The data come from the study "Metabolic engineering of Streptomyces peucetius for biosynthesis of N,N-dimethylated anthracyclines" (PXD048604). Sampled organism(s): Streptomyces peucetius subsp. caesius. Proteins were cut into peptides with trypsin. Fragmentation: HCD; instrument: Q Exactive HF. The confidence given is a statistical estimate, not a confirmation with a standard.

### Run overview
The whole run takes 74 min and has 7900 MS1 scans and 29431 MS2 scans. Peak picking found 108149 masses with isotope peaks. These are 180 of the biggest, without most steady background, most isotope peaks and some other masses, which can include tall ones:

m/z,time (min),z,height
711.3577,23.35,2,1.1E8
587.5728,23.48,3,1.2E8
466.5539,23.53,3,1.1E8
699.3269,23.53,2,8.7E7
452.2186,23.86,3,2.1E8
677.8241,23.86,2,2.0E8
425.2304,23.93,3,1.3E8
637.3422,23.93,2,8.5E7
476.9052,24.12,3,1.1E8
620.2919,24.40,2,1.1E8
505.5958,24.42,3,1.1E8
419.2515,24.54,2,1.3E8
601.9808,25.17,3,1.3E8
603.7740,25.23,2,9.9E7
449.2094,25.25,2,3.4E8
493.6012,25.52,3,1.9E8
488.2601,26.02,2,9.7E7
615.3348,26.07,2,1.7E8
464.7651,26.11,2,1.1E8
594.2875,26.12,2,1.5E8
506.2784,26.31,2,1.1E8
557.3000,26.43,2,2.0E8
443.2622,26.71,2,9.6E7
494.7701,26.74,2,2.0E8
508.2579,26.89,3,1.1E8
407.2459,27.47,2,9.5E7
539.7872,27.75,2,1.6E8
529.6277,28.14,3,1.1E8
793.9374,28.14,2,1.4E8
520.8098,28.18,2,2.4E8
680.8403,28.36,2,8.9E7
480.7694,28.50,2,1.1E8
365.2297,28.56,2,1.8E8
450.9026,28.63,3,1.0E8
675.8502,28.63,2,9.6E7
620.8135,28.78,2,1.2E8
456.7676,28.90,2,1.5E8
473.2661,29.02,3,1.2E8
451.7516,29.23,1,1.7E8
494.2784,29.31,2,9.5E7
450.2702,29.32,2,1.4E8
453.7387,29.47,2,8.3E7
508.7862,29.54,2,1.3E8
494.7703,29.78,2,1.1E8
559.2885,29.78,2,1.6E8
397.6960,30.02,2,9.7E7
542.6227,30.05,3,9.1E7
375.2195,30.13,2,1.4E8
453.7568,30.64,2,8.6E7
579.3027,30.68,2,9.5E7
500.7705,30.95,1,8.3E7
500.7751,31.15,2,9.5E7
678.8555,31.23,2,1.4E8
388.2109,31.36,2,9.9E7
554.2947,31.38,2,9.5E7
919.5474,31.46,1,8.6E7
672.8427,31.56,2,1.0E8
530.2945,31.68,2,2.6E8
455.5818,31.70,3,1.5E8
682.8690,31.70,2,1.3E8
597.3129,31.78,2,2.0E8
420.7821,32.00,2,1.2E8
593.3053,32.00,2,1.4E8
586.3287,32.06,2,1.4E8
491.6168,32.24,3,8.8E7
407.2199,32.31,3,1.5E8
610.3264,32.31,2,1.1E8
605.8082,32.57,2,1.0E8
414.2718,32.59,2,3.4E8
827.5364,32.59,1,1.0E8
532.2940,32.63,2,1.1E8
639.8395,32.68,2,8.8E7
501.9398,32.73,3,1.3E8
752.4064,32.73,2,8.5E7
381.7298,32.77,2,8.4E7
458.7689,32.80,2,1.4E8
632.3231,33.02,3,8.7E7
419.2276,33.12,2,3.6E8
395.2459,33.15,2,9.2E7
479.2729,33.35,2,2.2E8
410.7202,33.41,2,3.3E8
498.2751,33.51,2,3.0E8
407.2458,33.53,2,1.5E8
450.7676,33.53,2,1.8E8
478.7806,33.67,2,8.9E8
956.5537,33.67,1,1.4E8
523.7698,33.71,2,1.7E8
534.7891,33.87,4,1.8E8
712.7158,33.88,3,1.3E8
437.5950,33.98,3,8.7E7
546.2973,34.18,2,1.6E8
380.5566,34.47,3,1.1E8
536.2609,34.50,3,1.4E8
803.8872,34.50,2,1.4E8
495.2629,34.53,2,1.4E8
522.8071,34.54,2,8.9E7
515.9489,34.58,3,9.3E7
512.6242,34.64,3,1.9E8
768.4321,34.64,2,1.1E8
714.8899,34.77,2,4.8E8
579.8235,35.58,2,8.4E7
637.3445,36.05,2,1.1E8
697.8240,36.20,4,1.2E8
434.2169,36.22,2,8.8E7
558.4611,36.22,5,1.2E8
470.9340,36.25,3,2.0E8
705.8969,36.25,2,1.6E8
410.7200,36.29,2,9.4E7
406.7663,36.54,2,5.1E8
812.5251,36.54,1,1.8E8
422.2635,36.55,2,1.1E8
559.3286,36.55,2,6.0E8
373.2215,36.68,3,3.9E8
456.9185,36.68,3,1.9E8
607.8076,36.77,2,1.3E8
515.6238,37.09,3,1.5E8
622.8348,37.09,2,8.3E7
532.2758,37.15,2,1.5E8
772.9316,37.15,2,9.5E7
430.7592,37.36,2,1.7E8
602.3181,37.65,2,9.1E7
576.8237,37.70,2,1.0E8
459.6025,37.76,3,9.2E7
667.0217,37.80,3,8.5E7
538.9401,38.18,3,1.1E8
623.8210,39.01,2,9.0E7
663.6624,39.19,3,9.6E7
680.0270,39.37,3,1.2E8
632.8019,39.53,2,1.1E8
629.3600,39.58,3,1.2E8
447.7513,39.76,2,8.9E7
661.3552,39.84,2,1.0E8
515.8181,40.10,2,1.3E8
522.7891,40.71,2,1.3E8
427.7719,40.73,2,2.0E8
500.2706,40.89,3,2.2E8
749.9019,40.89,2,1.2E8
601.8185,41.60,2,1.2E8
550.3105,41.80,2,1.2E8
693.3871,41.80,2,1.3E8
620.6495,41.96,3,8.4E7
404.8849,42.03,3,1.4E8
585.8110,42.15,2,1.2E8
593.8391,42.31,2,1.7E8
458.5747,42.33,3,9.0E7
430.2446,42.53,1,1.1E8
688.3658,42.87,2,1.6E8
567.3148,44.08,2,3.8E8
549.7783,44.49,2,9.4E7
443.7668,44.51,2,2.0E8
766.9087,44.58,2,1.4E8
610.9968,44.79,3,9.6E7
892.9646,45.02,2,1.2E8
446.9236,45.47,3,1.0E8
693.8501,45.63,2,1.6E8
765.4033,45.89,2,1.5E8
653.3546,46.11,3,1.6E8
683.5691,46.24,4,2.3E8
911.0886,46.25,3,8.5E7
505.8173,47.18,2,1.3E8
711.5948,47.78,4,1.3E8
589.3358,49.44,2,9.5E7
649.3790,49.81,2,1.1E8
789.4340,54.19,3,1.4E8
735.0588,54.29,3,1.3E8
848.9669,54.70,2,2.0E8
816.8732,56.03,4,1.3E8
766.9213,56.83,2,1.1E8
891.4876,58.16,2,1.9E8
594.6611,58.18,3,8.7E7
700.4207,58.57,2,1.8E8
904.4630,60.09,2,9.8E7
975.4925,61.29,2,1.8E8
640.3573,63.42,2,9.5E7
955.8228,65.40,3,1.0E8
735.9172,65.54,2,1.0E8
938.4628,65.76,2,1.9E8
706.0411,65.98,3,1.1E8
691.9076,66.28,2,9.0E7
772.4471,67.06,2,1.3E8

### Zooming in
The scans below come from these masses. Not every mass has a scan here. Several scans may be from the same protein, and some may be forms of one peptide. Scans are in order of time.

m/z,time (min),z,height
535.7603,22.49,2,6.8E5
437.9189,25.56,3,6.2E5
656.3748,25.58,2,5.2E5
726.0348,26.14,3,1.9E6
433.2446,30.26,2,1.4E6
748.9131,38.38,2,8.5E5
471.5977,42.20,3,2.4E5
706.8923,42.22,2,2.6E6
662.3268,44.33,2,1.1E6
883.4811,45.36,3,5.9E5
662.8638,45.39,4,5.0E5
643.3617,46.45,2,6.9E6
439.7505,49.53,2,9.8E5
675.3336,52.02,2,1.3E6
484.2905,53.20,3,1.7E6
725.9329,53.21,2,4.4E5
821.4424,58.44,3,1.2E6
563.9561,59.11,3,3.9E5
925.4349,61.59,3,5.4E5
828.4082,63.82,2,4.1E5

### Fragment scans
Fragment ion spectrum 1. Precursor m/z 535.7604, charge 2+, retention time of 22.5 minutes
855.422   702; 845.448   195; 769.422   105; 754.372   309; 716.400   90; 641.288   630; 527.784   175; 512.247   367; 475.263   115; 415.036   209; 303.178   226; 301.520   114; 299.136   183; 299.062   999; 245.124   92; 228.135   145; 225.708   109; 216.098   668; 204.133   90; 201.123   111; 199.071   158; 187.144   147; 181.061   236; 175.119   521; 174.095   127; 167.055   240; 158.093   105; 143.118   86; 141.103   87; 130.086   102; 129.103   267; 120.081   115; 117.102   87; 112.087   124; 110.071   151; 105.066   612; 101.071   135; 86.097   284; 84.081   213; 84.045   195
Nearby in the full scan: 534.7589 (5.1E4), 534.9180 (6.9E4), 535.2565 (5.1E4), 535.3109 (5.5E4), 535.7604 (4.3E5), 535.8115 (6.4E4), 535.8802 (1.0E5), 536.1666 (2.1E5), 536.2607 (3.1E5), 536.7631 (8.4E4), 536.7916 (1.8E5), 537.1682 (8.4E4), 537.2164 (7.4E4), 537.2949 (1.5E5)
Explained peaks: 84.045 = Imm-E-H2O, 86.097 = Imm-L/I, 101.071 = Imm-Q, 112.087 = Imm-R-NH3, 158.093 = y1-NH3, 175.119 = y1, 199.071 = b2-NH3, 216.098 = b2, 245.124 = y2-NH3, 299.136 = b3-H2O, 512.247 = y4, 641.288 = y5, 754.372 = y6, 855.422 = y7
Top hit: SQTIESYSR
Reliability: confident
Source protein: histidine kinase (OGH68_26245, A0ABY6IC89)

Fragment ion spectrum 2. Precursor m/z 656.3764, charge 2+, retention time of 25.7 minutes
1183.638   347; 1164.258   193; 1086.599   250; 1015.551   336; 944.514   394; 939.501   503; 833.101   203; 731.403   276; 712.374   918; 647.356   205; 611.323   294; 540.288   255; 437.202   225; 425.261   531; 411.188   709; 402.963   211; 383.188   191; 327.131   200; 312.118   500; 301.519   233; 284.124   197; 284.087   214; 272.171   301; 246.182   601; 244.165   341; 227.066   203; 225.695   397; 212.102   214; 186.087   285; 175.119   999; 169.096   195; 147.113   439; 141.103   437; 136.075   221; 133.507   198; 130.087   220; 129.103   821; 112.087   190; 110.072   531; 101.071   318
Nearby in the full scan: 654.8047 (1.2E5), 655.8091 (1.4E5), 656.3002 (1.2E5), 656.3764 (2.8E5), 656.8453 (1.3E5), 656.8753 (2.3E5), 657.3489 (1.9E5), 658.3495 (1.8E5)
Explained peaks: 112.087 = Imm-R-NH3, 175.119 = y1, 186.087 = internal-AGG, 272.171 = y2, 731.403 = y7, 944.514 = y10, 1015.551 = y11, 1183.638 = y13
Top hit: KPAAGGVTTSGLPR
Reliability: confident
Source protein: histidine kinase (OGH68_26245, A0ABY6IC89)

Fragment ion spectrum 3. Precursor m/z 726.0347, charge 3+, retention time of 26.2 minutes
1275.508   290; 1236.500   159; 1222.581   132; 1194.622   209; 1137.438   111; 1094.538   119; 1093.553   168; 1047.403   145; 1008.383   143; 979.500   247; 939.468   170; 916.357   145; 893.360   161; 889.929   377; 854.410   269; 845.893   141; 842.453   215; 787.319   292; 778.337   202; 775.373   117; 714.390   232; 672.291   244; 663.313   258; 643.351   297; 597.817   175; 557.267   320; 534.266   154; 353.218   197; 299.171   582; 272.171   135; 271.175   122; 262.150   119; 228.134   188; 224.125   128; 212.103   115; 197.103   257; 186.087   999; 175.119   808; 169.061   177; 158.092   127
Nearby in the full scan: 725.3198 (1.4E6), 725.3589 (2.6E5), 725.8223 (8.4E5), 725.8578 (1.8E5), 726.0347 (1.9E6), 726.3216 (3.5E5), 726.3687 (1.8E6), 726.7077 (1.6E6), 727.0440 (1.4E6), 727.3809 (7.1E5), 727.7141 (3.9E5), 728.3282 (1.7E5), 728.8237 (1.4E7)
Explained peaks: 158.092 = a2, 169.061 = b2-NH3, 175.119 = y1, 186.087 = b2, 228.134 = internal-NL, 262.150 = y2, 271.175 = a3, 299.171 = b3, 643.351 = y6, 714.390 = y7, 775.373 = y14 2+, 842.453 = y8, 845.893 = y16-NH3 2+, 854.410 = y16 2+, 889.929 = y17 2+, 939.468 = y18 2+, 979.500 = y9, 1093.553 = y10
Top hit: ANLVAGTAQEQNHQAGPQVSR
Reliability: confident
Source protein: histidine kinase (OGH68_26245, A0ABY6IC89)

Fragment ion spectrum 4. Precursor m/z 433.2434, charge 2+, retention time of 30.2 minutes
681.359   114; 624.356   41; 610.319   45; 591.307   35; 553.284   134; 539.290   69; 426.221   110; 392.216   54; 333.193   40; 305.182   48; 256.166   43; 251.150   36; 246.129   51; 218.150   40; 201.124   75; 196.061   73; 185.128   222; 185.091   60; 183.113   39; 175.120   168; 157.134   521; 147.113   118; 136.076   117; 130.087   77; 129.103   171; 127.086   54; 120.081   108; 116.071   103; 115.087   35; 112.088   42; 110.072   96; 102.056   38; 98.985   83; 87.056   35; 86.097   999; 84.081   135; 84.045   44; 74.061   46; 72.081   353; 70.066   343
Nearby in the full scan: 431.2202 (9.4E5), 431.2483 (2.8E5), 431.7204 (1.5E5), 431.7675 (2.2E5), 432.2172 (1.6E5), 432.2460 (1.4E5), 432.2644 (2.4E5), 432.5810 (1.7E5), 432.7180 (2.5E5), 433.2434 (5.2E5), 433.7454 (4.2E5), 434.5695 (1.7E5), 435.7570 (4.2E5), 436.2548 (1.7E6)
Explained peaks: 84.081 = Imm-K-NH3, 86.097 = Imm-L/I, 120.081 = Imm-F, 129.103 = y1-H2O, 130.087 = y1-NH3, 147.113 = y1, 157.134 = a2, 185.128 = b2, 201.124 = y2-NH3, 218.150 = y2, 256.166 = b3, 305.182 = y3, 392.216 = y4, 610.319 = y6, 681.359 = y7
Top hit: ALAAFSSAK
Reliability: confident
Source protein: histidine kinase (OGH68_26245, A0ABY6IC89)

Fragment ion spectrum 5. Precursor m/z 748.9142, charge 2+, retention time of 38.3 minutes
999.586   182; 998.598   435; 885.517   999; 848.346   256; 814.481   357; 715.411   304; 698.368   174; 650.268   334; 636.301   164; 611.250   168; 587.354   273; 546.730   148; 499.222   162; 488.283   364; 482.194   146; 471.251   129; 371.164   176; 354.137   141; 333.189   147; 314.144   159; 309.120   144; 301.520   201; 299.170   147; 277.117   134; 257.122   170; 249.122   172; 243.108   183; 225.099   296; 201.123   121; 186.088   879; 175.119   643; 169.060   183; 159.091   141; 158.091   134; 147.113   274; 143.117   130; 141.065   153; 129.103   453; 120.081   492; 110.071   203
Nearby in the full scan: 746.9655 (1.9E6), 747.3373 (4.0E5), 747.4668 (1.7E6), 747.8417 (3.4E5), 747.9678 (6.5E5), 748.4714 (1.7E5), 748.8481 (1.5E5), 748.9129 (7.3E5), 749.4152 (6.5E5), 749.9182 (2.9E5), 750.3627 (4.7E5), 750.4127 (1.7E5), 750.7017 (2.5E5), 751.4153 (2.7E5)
Explained peaks: 129.103 = y1-H2O, 147.113 = y1, 158.091 = a2, 169.060 = b2-NH3, 186.088 = b2, 243.108 = internal-NQ, 257.122 = b3, 299.170 = internal-AVQ, 314.144 = internal-ANQ, 354.137 = b4-NH3, 371.164 = b4, 471.251 = y4-NH3, 482.194 = b5-NH3, 488.283 = y4, 499.222 = b5, 587.354 = y5, 715.411 = y6, 814.481 = y7, 885.517 = y8, 998.598 = y9
Top hit: ANANQIAVQVNNLK
Reliability: confident
Source protein: histidine kinase (OGH68_26245, A0ABY6IC89)

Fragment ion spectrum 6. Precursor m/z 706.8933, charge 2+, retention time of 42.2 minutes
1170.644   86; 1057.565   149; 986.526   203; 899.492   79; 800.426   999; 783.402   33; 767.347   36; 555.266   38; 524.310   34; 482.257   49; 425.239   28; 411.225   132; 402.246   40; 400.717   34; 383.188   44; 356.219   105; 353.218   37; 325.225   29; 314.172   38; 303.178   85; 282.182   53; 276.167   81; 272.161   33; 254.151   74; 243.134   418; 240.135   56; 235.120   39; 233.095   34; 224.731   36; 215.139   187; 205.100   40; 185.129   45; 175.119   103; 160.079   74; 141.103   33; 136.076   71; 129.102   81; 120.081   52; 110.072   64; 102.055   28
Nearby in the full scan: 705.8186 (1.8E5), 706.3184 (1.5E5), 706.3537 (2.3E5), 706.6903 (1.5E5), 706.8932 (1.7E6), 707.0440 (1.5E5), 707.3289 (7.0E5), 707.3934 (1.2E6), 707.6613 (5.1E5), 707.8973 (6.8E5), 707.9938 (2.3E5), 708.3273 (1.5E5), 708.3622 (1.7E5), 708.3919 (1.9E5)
Explained peaks: 102.055 = Imm-E, 175.119 = y1, 185.129 = internal-LA, 215.139 = a2, 243.134 = b2, 254.151 = internal-LAS-H2O, 272.161 = internal-LAS, 303.178 = y3, 314.172 = internal-ELA, 356.219 = b3, 400.717 = y8 2+, 402.246 = y4, 783.402 = y8-NH3, 800.426 = y8, 899.492 = y9, 986.526 = y10, 1057.565 = y11, 1170.644 = y12
Top hit: IELASVPATEVAGR
Reliability: confident
Source protein: histidine kinase (OGH68_26245, A0ABY6IC89)

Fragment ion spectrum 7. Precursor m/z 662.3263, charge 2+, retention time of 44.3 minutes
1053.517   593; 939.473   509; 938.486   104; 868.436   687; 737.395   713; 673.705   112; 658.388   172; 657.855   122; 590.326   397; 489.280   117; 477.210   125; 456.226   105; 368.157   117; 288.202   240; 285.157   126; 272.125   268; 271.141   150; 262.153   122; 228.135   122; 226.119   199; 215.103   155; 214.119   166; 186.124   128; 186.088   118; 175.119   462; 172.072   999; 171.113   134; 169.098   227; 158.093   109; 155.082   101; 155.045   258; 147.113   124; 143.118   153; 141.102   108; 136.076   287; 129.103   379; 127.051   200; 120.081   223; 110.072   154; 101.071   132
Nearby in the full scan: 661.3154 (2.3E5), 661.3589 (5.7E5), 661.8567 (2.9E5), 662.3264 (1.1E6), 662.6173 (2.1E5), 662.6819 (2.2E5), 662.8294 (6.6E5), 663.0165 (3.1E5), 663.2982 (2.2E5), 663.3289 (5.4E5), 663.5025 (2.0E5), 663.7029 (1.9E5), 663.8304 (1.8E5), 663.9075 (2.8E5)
Explained peaks: 120.081 = Imm-F, 155.045 = b2-NH3, 158.093 = y1-NH3, 172.072 = b2, 175.119 = y1, 186.088 = internal-NA, 186.124 = internal-NV-CO, 214.119 = internal-NV, 228.135 = internal-NL, 262.153 = y2, 271.141 = b3, 285.157 = internal-VNA, 368.157 = b4-NH3, 456.226 = b5, 489.280 = y4, 590.326 = y5, 737.395 = y6, 868.436 = y7, 939.473 = y8, 1053.517 = y9
Top hit: GNVNAMFTNLSR
Reliability: confident
Source protein: histidine kinase (OGH68_26245, A0ABY6IC89)

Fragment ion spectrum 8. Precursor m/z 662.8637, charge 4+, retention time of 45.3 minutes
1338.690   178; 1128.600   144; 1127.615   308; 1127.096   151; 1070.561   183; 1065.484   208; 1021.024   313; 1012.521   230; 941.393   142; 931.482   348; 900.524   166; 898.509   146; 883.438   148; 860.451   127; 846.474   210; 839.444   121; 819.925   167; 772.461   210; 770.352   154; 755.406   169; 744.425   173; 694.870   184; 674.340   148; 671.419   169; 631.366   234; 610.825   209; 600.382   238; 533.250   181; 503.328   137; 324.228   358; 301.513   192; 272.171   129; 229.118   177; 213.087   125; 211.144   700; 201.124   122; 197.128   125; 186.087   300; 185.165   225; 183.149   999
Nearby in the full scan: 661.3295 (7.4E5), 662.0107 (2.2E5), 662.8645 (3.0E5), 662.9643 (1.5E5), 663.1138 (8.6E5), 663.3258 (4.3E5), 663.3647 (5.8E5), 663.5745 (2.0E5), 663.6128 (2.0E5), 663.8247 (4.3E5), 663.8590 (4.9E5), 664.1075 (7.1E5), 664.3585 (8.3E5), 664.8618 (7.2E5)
Explained peaks: 186.087 = b2, 324.228 = internal-PIL, 503.328 = y4, 839.444 = y14-NH3 2+, 846.474 = y7, 1012.521 = y18-NH3 2+, 1021.024 = y18 2+, 1070.561 = y19 2+, 1127.096 = y20 2+, 1338.690 = y11
Top hit: GQPILVGTTSVEKSEYLSQQLSKR
Reliability: fairly confident

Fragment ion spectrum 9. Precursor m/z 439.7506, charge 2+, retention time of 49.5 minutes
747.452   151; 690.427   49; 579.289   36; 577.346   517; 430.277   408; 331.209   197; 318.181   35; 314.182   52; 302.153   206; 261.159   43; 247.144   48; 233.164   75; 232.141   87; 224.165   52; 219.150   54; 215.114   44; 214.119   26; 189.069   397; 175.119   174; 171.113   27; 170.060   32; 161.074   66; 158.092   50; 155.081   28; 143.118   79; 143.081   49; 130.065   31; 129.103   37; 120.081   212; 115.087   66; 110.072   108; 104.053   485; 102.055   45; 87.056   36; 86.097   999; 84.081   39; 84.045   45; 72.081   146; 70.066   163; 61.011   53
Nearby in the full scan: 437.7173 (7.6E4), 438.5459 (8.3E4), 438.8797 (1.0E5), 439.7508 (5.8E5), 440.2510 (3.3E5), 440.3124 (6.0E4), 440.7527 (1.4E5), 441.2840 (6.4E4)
Explained peaks: 72.081 = Imm-V, 86.097 = Imm-L/I, 104.053 = Imm-M, 120.081 = Imm-F, 143.118 = internal-GL-CO, 158.092 = y1-NH3, 161.074 = a2, 171.113 = internal-GL, 175.119 = y1, 189.069 = b2, 215.114 = y2-NH3, 219.150 = internal-FV-CO, 232.141 = y2, 233.164 = internal-LF-CO, 247.144 = internal-FV, 261.159 = internal-LF, 302.153 = b3, 314.182 = y3-NH3, 318.181 = internal-GLF, 331.209 = y3, 430.277 = y4, 577.346 = y5, 690.427 = y6, 747.452 = y7
Top hit: MGLFVVGR
Reliability: confident
Source protein: histidine kinase (OGH68_26245, A0ABY6IC89)

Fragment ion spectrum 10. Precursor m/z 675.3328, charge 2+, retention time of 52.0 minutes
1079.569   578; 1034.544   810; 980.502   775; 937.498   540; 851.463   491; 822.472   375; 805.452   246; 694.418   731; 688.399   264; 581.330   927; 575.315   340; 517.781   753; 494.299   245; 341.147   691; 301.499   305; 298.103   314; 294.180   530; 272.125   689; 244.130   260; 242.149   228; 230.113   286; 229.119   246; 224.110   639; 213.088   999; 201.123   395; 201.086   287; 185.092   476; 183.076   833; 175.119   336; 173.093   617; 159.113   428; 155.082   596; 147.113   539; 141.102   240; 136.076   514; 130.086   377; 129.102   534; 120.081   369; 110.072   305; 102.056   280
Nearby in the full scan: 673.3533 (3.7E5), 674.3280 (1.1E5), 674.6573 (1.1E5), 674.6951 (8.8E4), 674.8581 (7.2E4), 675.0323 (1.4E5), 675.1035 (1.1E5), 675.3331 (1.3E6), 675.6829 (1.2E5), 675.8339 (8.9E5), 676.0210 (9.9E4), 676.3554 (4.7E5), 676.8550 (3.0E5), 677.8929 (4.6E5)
Explained peaks: 102.056 = a1, 120.081 = Imm-F, 129.102 = y1-H2O, 130.086 = y1-NH3, 147.113 = y1, 173.093 = a2, 183.076 = b2-H2O, 185.092 = internal-DP-CO, 201.086 = b2, 201.123 = internal-LS, 213.088 = internal-DP, 242.149 = internal-QL, 294.180 = y2, 298.103 = b3-H2O, 341.147 = internal-PDQ, 494.299 = y4, 517.781 = y9 2+, 581.330 = y5, 694.418 = y6, 805.452 = y7-NH3, 822.472 = y7, 937.498 = y8, 1034.544 = y9
Top hit: EADPDQLSSLFK
Reliability: confident
Source protein: histidine kinase (OGH68_26245, A0ABY6IC89)
Probable co-eluting peptide: DGVVEYLEVTAR, 2+, precursor 675.85. Ions: 175.119 = y1, 272.125 = b3, 575.315 = y5, 688.399 = y6, 851.463 = y7, 980.502 = y8, 1079.569 = y9

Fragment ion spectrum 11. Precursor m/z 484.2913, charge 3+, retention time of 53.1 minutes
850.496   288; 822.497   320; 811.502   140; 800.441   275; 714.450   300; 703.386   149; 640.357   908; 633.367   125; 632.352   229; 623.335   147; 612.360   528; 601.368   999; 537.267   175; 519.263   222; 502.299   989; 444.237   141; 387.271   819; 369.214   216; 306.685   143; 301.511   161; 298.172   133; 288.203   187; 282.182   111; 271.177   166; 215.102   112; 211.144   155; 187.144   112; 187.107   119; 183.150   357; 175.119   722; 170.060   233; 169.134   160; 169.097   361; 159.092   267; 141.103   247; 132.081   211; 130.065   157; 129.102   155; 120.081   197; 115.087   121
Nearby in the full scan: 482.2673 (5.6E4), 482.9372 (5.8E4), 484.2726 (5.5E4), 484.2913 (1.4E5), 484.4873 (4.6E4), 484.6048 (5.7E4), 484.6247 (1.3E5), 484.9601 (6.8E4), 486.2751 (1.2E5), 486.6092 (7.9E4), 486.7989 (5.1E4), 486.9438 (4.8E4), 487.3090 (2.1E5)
Explained peaks: 159.092 = Imm-W, 175.119 = y1, 183.150 = internal-PL-CO, 187.107 = internal-VD-CO, 211.144 = internal-PL, 215.102 = internal-VD, 271.177 = y2-NH3, 288.203 = y2, 387.271 = y3, 444.237 = b3, 502.299 = y4, 601.368 = y5, 612.360 = a5, 623.335 = b5-NH3, 640.357 = b5, 714.450 = y6, 811.502 = y7, 822.497 = a7, 850.496 = b7
Top hit: WTRPVPLVDVLR
Reliability: confident
Source protein: histidine kinase (OGH68_26245, A0ABY6IC89)

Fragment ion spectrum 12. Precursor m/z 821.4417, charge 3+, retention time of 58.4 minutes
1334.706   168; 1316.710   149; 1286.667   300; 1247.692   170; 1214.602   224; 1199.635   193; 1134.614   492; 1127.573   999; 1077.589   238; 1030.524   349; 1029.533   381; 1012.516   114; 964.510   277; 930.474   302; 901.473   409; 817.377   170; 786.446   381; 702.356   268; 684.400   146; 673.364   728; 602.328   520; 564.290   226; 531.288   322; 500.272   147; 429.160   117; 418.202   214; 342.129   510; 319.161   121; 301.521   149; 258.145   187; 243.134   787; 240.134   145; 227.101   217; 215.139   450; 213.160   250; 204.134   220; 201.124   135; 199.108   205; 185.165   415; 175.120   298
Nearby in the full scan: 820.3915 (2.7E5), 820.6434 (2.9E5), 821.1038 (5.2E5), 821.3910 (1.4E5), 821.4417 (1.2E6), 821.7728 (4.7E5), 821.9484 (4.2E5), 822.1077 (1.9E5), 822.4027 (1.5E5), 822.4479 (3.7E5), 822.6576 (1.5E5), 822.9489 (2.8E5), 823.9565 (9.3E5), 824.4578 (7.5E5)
Explained peaks: 175.120 = y1, 185.165 = a2, 199.108 = internal-PE-CO, 201.124 = internal-LS, 213.160 = b2, 215.139 = internal-EI-CO, 227.101 = internal-PE, 240.134 = internal-GLS-H2O, 243.134 = internal-EI, 258.145 = internal-GLS, 342.129 = internal-PED, 418.202 = y3, 429.160 = internal-SPED, 531.288 = y4, 564.290 = y10 2+, 602.328 = y5, 673.364 = y6, 786.446 = y7, 901.473 = y8, 930.474 = b18 2+, 964.510 = b9, 1012.516 = y9-H2O, 1030.524 = y9, 1077.589 = b10, 1127.573 = y10, 1134.614 = b11, 1214.602 = y11, 1247.692 = b12, 1316.710 = b13-H2O, 1334.706 = b13
Top hit: VLVEIHDTGIGLSPEDLAAINER picked at isotope +1
Reliability: confident
Source protein: histidine kinase (OGH68_26245, A0ABY6IC89)

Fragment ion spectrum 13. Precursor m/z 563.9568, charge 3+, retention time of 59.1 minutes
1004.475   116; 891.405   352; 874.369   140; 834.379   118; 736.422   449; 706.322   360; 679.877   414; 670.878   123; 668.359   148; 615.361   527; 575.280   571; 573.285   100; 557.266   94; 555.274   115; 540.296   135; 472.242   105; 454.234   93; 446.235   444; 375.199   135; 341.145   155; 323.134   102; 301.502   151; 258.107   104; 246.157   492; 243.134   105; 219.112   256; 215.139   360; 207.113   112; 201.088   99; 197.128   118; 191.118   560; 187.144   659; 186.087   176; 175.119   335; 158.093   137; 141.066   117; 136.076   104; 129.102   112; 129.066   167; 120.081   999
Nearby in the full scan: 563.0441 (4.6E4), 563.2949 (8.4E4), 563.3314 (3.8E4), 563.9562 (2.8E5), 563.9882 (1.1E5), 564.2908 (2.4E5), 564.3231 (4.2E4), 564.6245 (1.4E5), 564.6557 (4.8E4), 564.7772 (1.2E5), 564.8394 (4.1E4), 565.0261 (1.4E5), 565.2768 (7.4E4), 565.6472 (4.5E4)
Explained peaks: 158.093 = y1-NH3, 175.119 = y1, 186.087 = internal-GQ, 187.144 = a2, 197.128 = b2-H2O, 201.088 = internal-EA, 215.139 = b2, 243.134 = internal-IE, 246.157 = y2, 258.107 = internal-EQ, 375.199 = y3, 446.235 = y4, 454.234 = b4-H2O, 472.242 = b4, 555.274 = b5-H2O, 557.266 = y5-H2O, 573.285 = b5, 575.280 = y5, 668.359 = b6-H2O, 706.322 = y6, 834.379 = y7, 874.369 = y8-NH3, 891.405 = y8, 1004.475 = y9
Top hit: TIEQTLLGQMEAEAR
Reliability: confident
Source protein: histidine kinase (OGH68_26245, A0ABY6IC89)

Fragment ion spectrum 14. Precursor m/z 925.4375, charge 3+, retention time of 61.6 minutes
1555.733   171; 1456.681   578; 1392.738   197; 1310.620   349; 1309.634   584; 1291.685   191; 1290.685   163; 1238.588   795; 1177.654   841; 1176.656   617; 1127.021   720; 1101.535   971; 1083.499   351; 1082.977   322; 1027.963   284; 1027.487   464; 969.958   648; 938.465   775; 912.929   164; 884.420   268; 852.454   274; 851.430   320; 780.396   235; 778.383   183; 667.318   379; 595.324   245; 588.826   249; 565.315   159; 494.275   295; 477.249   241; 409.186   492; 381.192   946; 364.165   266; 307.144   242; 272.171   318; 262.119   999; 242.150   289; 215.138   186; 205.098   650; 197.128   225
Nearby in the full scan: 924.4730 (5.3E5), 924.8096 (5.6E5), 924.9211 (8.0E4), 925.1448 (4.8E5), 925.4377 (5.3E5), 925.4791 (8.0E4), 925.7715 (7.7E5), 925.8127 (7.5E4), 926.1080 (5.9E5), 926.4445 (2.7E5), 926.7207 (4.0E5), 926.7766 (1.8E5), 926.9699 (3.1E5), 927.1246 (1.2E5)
Explained peaks: 205.098 = b2, 262.119 = b3, 381.192 = a4, 409.186 = b4, 667.318 = y6, 778.383 = y14 2+, 780.396 = y7, 851.430 = y8, 884.420 = y16 2+, 912.929 = y17 2+, 938.465 = y9, 969.958 = y19 2+, 1027.487 = y20 2+, 1082.977 = y21-NH3 2+, 1101.535 = y10, 1127.021 = y22 2+, 1238.588 = y11, 1309.634 = y12, 1456.681 = y13
Top hit: GFGFIAQDGGGPDVFAHYSAINSSGFR
Reliability: confident

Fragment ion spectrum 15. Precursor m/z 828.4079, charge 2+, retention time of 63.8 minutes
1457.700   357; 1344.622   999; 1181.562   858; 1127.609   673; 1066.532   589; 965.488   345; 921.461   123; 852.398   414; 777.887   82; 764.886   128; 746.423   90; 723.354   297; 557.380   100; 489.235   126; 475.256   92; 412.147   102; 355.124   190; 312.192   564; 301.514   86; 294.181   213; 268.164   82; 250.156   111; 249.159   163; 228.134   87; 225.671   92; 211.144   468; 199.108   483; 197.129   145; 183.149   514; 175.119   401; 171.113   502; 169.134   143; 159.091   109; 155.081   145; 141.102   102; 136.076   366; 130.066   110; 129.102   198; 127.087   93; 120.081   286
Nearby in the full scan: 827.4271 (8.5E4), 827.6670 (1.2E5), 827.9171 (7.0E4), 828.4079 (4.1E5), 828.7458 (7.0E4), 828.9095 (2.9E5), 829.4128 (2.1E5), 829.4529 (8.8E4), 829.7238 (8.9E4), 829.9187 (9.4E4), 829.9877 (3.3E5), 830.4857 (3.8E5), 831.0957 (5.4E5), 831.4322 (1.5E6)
Explained peaks: 120.081 = Imm-F, 136.076 = Imm-Y, 159.091 = Imm-W, 171.113 = a2, 175.119 = y1, 183.149 = internal-PL-CO, 199.108 = b2, 211.144 = internal-PL, 294.181 = b3-H2O, 312.192 = b3, 475.256 = b4, 489.235 = internal-PLYD, 723.354 = y5, 777.887 = y12 2+, 852.398 = y6, 965.488 = y7, 1066.532 = y8, 1181.562 = y9, 1344.622 = y10, 1457.700 = y11
Top hit: TPLYDTLETNWFR
Reliability: confident
Source protein: histidine kinase (OGH68_26245, A0ABY6IC89)

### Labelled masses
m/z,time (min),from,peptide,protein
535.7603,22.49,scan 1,SQTIESYSR,histidine kinase (A0ABY6IC89)
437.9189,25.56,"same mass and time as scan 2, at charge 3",KPAAGGVTTSGLPR,histidine kinase (A0ABY6IC89)
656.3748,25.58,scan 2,KPAAGGVTTSGLPR,histidine kinase (A0ABY6IC89)
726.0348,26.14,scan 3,ANLVAGTAQEQNHQAGPQVSR,histidine kinase (A0ABY6IC89)
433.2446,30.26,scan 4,ALAAFSSAK,histidine kinase (A0ABY6IC89)
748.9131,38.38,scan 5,ANANQIAVQVNNLK,histidine kinase (A0ABY6IC89)
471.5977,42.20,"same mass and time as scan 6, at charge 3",IELASVPATEVAGR,histidine kinase (A0ABY6IC89)
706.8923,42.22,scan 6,IELASVPATEVAGR,histidine kinase (A0ABY6IC89)
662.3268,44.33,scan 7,GNVNAMFTNLSR,histidine kinase (A0ABY6IC89)
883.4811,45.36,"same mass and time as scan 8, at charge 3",GQPILVGTTSVEKSEYLSQQLSKR,-
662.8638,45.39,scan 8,GQPILVGTTSVEKSEYLSQQLSKR,-
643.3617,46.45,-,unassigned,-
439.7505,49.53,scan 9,MGLFVVGR,histidine kinase (A0ABY6IC89)
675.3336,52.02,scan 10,EADPDQLSSLFK,histidine kinase (A0ABY6IC89)
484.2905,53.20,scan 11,WTRPVPLVDVLR,histidine kinase (A0ABY6IC89)
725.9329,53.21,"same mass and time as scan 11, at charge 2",WTRPVPLVDVLR,histidine kinase (A0ABY6IC89)
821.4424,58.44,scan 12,VLVEIHDTGIGLSPEDLAAINER picked at isotope +1,histidine kinase (A0ABY6IC89)
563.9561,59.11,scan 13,TIEQTLLGQMEAEAR,histidine kinase (A0ABY6IC89)
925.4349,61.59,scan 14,GFGFIAQDGGGPDVFAHYSAINSSGFR,-
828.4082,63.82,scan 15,TPLYDTLETNWFR,histidine kinase (A0ABY6IC89)

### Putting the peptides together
- Scans 1, 2, 3, 4, 5, 6, 7, 9, 10, 11, 12, 13 and 15: 13 peptides of histidine kinase (OGH68_26245, A0ABY6IC89). These scans cover residues 203-216, 230-238, 265-273, 386-400, 510-521, 541-552, 579-590, 602-615, 653-675, 690-697, 1091-1103, 1165-1178 and 1183-1203 of its 1243 residues.